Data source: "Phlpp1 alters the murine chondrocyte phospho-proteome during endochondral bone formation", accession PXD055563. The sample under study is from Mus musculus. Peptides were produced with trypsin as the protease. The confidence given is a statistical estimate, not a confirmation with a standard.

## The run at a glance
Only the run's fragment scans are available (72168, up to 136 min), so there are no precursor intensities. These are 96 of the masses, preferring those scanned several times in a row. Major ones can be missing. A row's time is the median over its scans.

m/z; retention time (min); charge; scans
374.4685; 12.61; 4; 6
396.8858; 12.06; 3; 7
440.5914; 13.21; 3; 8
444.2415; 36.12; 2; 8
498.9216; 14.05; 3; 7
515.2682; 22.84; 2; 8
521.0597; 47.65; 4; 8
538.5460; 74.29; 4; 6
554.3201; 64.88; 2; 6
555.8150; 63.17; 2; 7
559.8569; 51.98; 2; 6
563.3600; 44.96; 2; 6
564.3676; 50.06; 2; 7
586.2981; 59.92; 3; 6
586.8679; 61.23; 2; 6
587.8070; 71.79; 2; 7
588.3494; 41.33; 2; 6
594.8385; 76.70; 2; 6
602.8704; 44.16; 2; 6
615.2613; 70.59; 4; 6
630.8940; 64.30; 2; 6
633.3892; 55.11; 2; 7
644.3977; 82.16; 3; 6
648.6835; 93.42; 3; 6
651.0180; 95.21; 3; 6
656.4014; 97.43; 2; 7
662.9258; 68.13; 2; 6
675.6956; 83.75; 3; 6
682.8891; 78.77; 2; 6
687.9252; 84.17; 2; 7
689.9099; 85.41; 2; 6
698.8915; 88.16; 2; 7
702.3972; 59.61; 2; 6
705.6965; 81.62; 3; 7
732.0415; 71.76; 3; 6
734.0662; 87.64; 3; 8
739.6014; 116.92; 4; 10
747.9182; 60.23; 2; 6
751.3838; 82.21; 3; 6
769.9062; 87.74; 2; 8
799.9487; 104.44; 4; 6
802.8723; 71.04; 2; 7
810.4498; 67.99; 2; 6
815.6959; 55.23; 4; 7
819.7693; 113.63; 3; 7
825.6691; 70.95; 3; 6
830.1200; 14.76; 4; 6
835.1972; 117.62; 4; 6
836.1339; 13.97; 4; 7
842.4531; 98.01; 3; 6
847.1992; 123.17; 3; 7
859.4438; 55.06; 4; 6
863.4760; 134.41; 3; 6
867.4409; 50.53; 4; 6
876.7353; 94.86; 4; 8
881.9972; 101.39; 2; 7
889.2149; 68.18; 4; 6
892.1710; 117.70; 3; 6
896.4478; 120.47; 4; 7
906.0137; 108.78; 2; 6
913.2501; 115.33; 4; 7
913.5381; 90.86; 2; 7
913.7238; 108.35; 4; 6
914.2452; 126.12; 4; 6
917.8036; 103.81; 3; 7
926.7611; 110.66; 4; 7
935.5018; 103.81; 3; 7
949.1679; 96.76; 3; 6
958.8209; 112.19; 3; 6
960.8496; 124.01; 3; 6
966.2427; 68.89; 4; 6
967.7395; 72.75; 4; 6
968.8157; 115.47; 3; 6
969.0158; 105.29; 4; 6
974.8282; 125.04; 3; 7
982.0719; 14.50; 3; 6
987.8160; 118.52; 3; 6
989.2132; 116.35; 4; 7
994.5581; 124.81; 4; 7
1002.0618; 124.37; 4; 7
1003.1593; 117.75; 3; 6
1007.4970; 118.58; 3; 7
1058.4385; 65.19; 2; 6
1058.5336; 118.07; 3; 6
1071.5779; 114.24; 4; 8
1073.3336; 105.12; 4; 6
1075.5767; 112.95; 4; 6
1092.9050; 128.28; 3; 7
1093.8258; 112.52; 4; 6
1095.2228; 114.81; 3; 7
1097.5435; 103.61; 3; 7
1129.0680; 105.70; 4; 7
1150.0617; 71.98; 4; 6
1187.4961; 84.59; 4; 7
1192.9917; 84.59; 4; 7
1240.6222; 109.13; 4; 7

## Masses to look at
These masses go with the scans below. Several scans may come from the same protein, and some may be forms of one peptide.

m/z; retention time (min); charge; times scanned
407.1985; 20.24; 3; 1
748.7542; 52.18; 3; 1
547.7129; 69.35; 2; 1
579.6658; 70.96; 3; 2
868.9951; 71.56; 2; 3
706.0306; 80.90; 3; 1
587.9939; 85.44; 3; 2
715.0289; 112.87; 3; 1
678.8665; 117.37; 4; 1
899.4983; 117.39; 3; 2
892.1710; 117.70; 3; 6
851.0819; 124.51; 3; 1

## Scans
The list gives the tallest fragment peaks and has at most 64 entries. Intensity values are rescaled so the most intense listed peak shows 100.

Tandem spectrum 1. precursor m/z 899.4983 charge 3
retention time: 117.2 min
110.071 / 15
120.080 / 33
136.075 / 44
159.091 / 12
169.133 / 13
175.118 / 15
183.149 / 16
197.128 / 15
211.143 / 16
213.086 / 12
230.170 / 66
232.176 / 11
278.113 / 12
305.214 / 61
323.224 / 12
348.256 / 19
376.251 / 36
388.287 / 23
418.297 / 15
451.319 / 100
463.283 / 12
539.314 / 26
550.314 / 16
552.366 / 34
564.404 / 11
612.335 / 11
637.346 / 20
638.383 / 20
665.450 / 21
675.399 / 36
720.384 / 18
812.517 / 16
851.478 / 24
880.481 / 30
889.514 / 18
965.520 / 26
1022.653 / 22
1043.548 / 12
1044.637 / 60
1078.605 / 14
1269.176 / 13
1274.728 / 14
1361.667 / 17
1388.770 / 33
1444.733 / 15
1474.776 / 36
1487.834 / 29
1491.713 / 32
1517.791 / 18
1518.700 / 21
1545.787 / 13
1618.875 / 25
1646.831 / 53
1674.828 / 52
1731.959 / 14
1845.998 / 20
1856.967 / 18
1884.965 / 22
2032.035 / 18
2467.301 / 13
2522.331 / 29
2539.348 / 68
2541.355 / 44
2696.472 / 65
Assigned peaks:
120.080 → imm(F)
305.214 → cleaved tag
348.256 → a1
376.251 → b1
451.319 → y1
463.283 → b2
550.314 → b3
552.366 → y2
637.346 → b4
665.450 → y3
720.384 → b5-H2O
812.517 → y4
851.478 → b6
965.520 → b7
1022.653 → y6
1078.605 → b8
1274.728 → y8
1388.770 → y9
1487.834 → y10
1618.875 → y11
1646.831 → a13
1674.828 → b13
1731.959 → y12
1845.998 → y13
1856.967 → a15
1884.965 → b15
2032.035 → b16
2696.472 → p
Candidate: [TMTpro]-ASSSTINLMVNTEPLFLTK[TMTpro] plus a sodium ion in place of a proton (+21.982 Da), site not determined (prob. 0.90)

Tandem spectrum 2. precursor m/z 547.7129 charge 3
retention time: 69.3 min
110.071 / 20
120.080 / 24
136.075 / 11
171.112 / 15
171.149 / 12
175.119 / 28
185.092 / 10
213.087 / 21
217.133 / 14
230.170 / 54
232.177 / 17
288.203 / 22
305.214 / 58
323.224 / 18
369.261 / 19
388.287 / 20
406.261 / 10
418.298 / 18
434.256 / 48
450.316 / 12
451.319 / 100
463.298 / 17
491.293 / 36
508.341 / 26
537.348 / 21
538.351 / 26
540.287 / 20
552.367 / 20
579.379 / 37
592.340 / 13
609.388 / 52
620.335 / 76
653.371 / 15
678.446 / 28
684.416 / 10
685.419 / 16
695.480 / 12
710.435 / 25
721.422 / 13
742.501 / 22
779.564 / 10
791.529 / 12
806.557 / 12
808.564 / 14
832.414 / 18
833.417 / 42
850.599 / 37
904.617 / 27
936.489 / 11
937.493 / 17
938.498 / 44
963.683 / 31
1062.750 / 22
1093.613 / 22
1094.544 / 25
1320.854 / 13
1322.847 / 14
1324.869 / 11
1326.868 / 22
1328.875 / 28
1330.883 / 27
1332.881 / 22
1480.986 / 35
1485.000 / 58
Assigned peaks:
305.214 → cleaved tag
369.261 → b1++
451.319 → y1
508.341 → y2
579.379 → y3
678.446 → y4
791.529 → y5
850.599 → b2
904.617 → y6
963.683 → b3
1062.750 → b4
Candidate: [TMTpro]-K[TMTpro]LIVAGK[TMTpro] (prob. 0.99)

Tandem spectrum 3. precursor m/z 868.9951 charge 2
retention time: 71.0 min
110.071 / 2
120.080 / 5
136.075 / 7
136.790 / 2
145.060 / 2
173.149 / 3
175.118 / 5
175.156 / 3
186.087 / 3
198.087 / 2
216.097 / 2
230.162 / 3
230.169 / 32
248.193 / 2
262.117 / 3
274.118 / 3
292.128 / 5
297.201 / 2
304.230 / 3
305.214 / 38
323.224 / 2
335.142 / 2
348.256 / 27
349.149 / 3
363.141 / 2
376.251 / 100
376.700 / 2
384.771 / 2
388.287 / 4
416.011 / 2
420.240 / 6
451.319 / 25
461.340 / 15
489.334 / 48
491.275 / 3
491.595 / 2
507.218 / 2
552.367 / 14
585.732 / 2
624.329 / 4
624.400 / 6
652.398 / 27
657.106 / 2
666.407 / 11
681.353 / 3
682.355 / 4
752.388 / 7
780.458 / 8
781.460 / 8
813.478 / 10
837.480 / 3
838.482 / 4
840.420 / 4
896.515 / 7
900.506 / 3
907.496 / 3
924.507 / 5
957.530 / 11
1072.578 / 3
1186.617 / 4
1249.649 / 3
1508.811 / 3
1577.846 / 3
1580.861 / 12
Assigned peaks:
120.080 → imm(F)
136.075 → imm(Y)
145.060 → GS internal
186.087 → QG internal
198.087 → NT-H2O internal
216.097 → NT internal
262.117 → FN internal
292.128 → YQ internal
305.214 → cleaved tag
348.256 → a1
349.149 → YQG internal
376.251 → b1
451.319 → y1
461.340 → a2
489.334 → b2
552.367 → y2
624.400 → a3
652.398 → b3
666.407 → y3
780.458 → b4
813.478 → y4
837.480 → b5
896.515 → a6
900.506 → y5
924.507 → b6
957.530 → y6
Candidate: [TMTpro]-AIYQGSFNTK[TMTpro] (prob. 0.99)

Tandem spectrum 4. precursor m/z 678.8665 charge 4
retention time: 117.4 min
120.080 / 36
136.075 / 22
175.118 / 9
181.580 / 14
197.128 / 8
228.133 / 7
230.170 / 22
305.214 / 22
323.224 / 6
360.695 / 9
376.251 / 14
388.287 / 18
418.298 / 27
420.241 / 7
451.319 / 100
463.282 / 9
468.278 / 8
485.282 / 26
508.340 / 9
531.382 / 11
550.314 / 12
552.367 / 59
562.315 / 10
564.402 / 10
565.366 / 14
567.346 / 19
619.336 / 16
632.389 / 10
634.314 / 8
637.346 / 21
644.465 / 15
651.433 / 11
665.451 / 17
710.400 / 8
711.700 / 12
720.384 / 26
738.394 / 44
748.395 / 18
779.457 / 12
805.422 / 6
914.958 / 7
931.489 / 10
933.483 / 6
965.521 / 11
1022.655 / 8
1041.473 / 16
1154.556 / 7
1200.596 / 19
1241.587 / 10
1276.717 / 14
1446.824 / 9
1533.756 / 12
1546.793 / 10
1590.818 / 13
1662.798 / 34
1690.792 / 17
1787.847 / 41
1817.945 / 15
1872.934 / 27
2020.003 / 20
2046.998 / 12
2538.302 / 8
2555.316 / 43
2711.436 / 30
Relative to scan 1, the neutral mass is about 15.96 Da heavier. The peaks in common include that scan's b2, b3, b4, b7, y1, y2, y3 and y6. Shifted by that mass: scan 1's b13 to 1690.792.
Assigned peaks:
120.080 → imm(F)
305.214 → cleaved tag
376.251 → b1
451.319 → y1
463.282 → b2
550.314 → b3
552.367 → y2
619.336 → b4-H2O
637.346 → b4
665.451 → y3
710.400 → a5
720.384 → b5-H2O
738.394 → b5
931.489 → y13++
965.521 → b7
1022.655 → y6
1662.798 → a13
1690.792 → b13
1787.847 → b14
Candidate: [TMTpro]-ASSSTINLMVNTEPLFLTK[TMTpro] + a calcium ion in place of two protons (+37.947 Da) (site open) (prob. 0.90)

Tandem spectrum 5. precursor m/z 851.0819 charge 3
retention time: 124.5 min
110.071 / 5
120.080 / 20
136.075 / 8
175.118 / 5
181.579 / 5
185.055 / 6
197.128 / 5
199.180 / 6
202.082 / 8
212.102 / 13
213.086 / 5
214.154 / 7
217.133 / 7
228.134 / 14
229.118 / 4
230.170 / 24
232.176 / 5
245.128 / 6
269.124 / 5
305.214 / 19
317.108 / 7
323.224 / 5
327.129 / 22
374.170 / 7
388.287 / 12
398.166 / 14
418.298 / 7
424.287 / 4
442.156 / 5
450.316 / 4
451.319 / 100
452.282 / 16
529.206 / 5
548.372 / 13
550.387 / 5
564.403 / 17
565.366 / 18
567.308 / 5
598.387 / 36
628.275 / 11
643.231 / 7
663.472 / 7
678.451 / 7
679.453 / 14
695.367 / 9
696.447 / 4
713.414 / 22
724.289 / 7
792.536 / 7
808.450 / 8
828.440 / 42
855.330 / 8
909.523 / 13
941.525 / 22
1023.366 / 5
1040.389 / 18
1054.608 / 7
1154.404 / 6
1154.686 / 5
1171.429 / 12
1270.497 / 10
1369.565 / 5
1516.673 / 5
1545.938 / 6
Assigned peaks:
120.080 → imm(F)
185.055 → b2-NH3
202.082 → b2
212.102 → PN internal
213.086 → DP internal
228.134 → VQ internal
229.118 → LD internal
269.124 → PNG internal
305.214 → cleaved tag
317.108 → b3
327.129 → DPN internal
398.166 → PNGE internal
442.156 → DPND internal
451.319 → y1
529.206 → PNGEM internal
598.387 → y2
628.275 → PNGEMV internal
643.231 → b6
713.414 → y3
828.440 → y4
941.525 → y5
1023.366 → b10-NH3
1040.389 → b10
1054.608 → y6
1154.404 → b11-NH3
1171.429 → b11
1270.497 → b12
1369.565 → b13
Candidate: NSDPNDPNGEMVVQLLDDFK[TMTpro] (prob. 0.99)

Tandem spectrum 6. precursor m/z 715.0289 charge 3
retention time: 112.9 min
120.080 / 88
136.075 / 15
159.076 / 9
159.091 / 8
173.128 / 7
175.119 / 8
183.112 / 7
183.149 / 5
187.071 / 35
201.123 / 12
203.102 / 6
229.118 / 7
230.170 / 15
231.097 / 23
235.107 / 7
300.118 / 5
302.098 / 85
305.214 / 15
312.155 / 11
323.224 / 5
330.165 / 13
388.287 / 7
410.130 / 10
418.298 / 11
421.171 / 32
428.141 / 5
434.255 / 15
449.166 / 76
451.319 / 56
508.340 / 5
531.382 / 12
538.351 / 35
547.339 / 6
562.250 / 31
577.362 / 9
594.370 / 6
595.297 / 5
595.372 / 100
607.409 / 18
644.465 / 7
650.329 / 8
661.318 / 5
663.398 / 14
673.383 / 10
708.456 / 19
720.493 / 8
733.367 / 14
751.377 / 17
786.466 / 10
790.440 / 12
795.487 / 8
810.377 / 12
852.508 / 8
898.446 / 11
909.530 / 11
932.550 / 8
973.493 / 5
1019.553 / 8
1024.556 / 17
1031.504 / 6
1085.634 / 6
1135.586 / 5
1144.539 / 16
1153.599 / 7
Assigned peaks:
120.080 → imm(F)
136.075 → imm(Y)
159.091 → imm(W)
175.119 → y1
305.214 → cleaved tag
434.255 → b1
595.297 → y4
650.329 → b3
733.367 → b4-H2O
751.377 → b4
898.446 → b5
1144.539 → y9
Candidate: [TMTpro]-ESETFVGDYTLSFWR with an M+2 precursor (prob. 0.60); else other (prob. 0.40)

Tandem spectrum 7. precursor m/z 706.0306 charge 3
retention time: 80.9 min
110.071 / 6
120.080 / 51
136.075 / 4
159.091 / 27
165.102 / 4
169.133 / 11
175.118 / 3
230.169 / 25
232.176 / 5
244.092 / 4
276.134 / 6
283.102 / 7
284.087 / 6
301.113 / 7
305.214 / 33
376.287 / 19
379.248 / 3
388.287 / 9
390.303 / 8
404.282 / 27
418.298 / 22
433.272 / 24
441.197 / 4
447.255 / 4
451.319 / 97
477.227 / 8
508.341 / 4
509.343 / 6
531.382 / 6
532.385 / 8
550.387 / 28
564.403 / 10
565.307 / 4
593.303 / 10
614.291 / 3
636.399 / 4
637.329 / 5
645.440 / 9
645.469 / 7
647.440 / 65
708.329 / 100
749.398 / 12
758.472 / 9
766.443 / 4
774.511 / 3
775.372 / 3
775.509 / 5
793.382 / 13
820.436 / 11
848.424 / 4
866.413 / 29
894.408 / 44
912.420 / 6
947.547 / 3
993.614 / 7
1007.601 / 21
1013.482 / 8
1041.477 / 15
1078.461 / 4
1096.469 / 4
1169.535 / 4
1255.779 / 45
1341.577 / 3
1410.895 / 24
Assigned peaks:
120.080 → imm(F)
159.091 → imm(W)
244.092 → DQ internal
276.134 → FQ internal
301.113 → QGD internal
305.214 → cleaved tag
433.272 → b1
451.319 → y1
550.387 → y2
565.307 → a2
593.303 → b2
647.440 → y3
708.329 → b3
758.472 → y4-NH3
866.413 → a4
894.408 → b4
947.547 → y6
1013.482 → a5
1041.477 → b5
1169.535 → b6
1341.577 → b8
Candidate: [TMTpro]-QC[Carbamidomethyl]DWFQGDQPVK[TMTpro] (prob. 0.99)

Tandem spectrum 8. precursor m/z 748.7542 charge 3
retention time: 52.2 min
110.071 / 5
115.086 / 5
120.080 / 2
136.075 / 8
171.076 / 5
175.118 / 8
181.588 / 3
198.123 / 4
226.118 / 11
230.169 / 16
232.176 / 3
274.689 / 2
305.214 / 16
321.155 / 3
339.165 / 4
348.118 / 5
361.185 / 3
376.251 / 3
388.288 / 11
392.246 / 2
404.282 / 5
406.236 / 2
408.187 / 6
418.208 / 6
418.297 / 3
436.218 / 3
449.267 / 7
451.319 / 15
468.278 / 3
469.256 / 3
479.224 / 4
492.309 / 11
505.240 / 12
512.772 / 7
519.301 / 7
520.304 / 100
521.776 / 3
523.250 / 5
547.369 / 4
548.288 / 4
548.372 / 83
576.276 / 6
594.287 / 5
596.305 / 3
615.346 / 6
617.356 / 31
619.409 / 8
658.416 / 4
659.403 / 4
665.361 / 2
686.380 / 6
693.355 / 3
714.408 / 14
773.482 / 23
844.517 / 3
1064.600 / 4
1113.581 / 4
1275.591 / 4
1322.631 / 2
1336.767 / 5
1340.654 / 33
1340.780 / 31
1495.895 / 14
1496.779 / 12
Assigned peaks:
198.123 → PQ-CO internal
226.118 → PQ internal
274.689 → y2++
305.214 → cleaved tag
339.165 → PPSG internal
392.246 → b1
436.218 → PPPSG internal
449.267 → b2
451.319 → y1
492.309 → a3
520.304 → b3
523.250 → PPPSGS internal
548.372 → y2
617.356 → b4
658.416 → y3-H2O
659.403 → y3-NH3
714.408 → b5
773.482 → y4
844.517 → y5
1113.581 → b10
Candidate: [TMTpro]-SGAPPPSGSAVSTAPQPK[TMTpro] (prob. 0.99)

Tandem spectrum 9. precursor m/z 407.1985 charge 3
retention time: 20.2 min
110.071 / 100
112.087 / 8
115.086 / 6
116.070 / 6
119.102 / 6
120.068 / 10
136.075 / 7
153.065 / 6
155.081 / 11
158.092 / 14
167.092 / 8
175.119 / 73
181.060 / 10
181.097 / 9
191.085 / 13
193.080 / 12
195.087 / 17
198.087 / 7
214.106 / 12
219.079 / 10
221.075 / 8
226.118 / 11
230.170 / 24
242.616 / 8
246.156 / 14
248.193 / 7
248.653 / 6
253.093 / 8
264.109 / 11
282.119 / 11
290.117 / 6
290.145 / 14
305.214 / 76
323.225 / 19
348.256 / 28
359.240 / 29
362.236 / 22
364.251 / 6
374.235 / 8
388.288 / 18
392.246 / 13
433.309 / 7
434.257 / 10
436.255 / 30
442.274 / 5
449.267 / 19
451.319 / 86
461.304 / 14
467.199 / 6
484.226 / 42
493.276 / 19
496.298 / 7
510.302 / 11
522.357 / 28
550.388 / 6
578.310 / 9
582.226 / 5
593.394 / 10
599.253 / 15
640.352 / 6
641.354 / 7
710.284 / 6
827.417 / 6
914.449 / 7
Assigned peaks:
110.071 → imm(H)
112.087 → imm(R-NH3)
158.092 → y1-NH3
175.119 → y1
214.106 → y3++
242.616 → y4++
290.145 → y2
305.214 → cleaved tag
436.255 → b1
467.199 → y4-NH3
484.226 → y4
493.276 → b2
582.226 → y5-NH3
599.253 → y5
710.284 → y6-NH3
Candidate: [TMTpro]-MGQDGHDR (prob. 0.99)

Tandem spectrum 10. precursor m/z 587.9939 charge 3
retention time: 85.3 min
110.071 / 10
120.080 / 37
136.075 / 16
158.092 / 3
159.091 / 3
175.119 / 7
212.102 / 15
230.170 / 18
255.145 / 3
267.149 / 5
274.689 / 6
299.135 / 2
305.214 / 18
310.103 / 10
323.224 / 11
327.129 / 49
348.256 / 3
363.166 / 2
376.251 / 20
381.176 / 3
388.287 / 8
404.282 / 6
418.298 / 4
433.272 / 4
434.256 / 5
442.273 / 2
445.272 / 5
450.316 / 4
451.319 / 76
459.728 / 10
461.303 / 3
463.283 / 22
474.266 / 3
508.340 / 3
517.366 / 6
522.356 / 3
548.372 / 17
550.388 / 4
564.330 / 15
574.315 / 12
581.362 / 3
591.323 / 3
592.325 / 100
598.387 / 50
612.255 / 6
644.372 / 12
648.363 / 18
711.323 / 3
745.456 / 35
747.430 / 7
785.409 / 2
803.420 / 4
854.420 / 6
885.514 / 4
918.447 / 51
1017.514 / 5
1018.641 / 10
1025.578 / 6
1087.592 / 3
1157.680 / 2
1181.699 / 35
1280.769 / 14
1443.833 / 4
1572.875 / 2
Assigned peaks:
120.080 → imm(F)
212.102 → PN internal
305.214 → cleaved tag
327.129 → PND internal
348.256 → a1
376.251 → b1
445.272 → b2-H2O
451.319 → y1
463.283 → b2
564.330 → a3
574.315 → b3-H2O
581.362 → y2-NH3
592.325 → b3
598.387 → y2
745.456 → y3
785.409 → b5-H2O
803.420 → b5
918.447 → b6
1017.514 → b7
Candidate: [TMTpro]-ASEPNDVFFK[TMTpro] (prob. 0.99)

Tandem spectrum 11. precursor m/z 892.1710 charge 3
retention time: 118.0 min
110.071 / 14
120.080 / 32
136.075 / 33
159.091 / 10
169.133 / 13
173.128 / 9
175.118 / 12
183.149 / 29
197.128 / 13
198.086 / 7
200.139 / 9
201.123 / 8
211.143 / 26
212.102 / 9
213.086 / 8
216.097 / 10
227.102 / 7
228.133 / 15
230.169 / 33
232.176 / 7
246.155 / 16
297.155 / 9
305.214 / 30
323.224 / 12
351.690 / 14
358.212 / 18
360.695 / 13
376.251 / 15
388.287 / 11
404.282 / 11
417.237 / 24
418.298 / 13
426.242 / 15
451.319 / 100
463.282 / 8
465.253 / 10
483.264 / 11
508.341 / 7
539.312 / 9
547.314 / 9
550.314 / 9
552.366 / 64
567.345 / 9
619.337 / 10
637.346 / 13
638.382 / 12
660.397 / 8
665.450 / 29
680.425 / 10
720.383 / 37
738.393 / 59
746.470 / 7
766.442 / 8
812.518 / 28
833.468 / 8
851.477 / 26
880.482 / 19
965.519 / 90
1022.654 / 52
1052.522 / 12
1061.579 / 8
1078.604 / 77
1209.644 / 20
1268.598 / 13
Compared with scan 1, the neutral mass is about 21.98 Da lighter. The peaks in common include that scan's b6, b7, b8, y1, y2, y3, y4 and y6.
Assigned peaks:
120.080 → imm(F)
183.149 → PL-CO internal
198.086 → NT-H2O internal
200.139 → IN-CO internal
211.143 → PL internal
216.097 → NT internal
227.102 → EP internal
228.133 → IN internal
305.214 → cleaved tag
358.212 → PLF internal
376.251 → b1
451.319 → y1
463.282 → b2
550.314 → b3
552.366 → y2
567.345 → y7-H2O++
619.337 → b4-H2O
637.346 → b4
665.450 → y3
720.383 → b5-H2O
738.393 → b5
812.518 → y4
833.468 → b6-H2O
851.477 → b6
965.519 → b7
1022.654 → y6
1061.579 → b8-NH3
1078.604 → b8
1209.644 → b9
Candidate: [TMTpro]-ASSSTINLMVNTEPLFLTK[TMTpro] (prob. 0.99)

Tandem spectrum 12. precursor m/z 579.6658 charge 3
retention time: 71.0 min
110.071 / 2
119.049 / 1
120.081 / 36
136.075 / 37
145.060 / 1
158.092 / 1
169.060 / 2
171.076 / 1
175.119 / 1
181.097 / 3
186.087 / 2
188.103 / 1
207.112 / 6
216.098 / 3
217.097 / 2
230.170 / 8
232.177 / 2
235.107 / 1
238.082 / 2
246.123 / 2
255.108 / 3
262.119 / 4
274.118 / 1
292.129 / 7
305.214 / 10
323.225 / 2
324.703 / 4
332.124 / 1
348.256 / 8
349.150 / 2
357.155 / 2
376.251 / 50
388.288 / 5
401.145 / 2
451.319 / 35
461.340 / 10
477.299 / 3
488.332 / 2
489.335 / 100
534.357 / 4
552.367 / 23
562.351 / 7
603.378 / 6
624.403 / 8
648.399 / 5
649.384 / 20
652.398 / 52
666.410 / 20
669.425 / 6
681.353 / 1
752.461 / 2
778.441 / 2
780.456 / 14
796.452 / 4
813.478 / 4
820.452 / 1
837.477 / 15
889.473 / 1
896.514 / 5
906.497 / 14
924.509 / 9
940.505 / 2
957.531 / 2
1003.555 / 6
The same neutral mass as scan 3, at another charge and at about the same time. Recurring here: scan 3's b4, b5, b6, y1, y2, y3, y4 and y6.
Assigned peaks:
120.081 → imm(F)
136.075 → imm(Y)
145.060 → GS internal
158.092 → QG-CO internal
186.087 → QG internal
188.103 → NT-CO internal
207.112 → SF-CO internal
216.098 → NT internal
217.097 → SF-H2O internal
235.107 → SF internal
262.119 → FN internal
292.129 → YQ internal
305.214 → cleaved tag
324.703 → y3-H2O++
348.256 → a1
349.150 → YQG internal
376.251 → b1
451.319 → y1
461.340 → a2
489.335 → b2
534.357 → y2-H2O
552.367 → y2
624.403 → a3
648.399 → y3-H2O
649.384 → y3-NH3
652.398 → b3
666.410 → y3
752.461 → a4
780.456 → b4
796.452 → y4-NH3
813.478 → y4
820.452 → b5-NH3
837.477 → b5
896.514 → a6
906.497 → b6-H2O
924.509 → b6
940.505 → y6-NH3
957.531 → y6
Candidate: [TMTpro]-AIYQGSFNTK[TMTpro] (prob. 0.99)

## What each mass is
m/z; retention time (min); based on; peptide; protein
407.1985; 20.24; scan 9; [TMTpro]-MGQDGHDR; Mmut
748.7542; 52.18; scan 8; [TMTpro]-SGAPPPSGSAVSTAPQPK[TMTpro]; Srpk1
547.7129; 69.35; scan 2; [TMTpro]-K[TMTpro]LIVAGK[TMTpro]; Srpk1
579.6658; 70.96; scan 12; [TMTpro]-AIYQGSFNTK[TMTpro]; Col6a3
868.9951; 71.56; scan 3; [TMTpro]-AIYQGSFNTK[TMTpro]; Col6a3
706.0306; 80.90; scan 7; [TMTpro]-QC[Carbamidomethyl]DWFQGDQPVK[TMTpro]; Col6a3
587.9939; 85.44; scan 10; [TMTpro]-ASEPNDVFFK[TMTpro]; Col6a3
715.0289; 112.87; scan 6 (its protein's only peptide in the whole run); [TMTpro]-ESETFVGDYTLSFWR with an M+2 precursor (uncertain); Plcg1, if the peptide is right (rests on one peptide)
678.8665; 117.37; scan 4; [TMTpro]-ASSSTINLMVNTEPLFLTK[TMTpro] with a calcium ion in place of two protons (+37.947 Da) (unlocalised); Col6a3
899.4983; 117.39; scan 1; [TMTpro]-ASSSTINLMVNTEPLFLTK[TMTpro], carrying a sodium ion in place of a proton (+21.982 Da) at an undetermined site; Col6a3
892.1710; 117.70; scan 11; [TMTpro]-ASSSTINLMVNTEPLFLTK[TMTpro]; Col6a3
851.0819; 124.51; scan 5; NSDPNDPNGEMVVQLLDDFK[TMTpro]; Srpk1

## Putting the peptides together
- Scans 1, 3, 4, 7, 10, 11 and 12: 4 peptides of Collagen alpha-3(VI) chain (Col6a3, E9PWQ3). These scans cover residues 2784-2793, 2832-2843, 3184-3193 and 3206-3224 of its 3284 residues.
- Scans 2, 5 and 8: 3 peptides of SRSF protein kinase 1 (Srpk1, O70551). These scans cover residues 133-152, 241-258 and 572-578 of its 648 residues.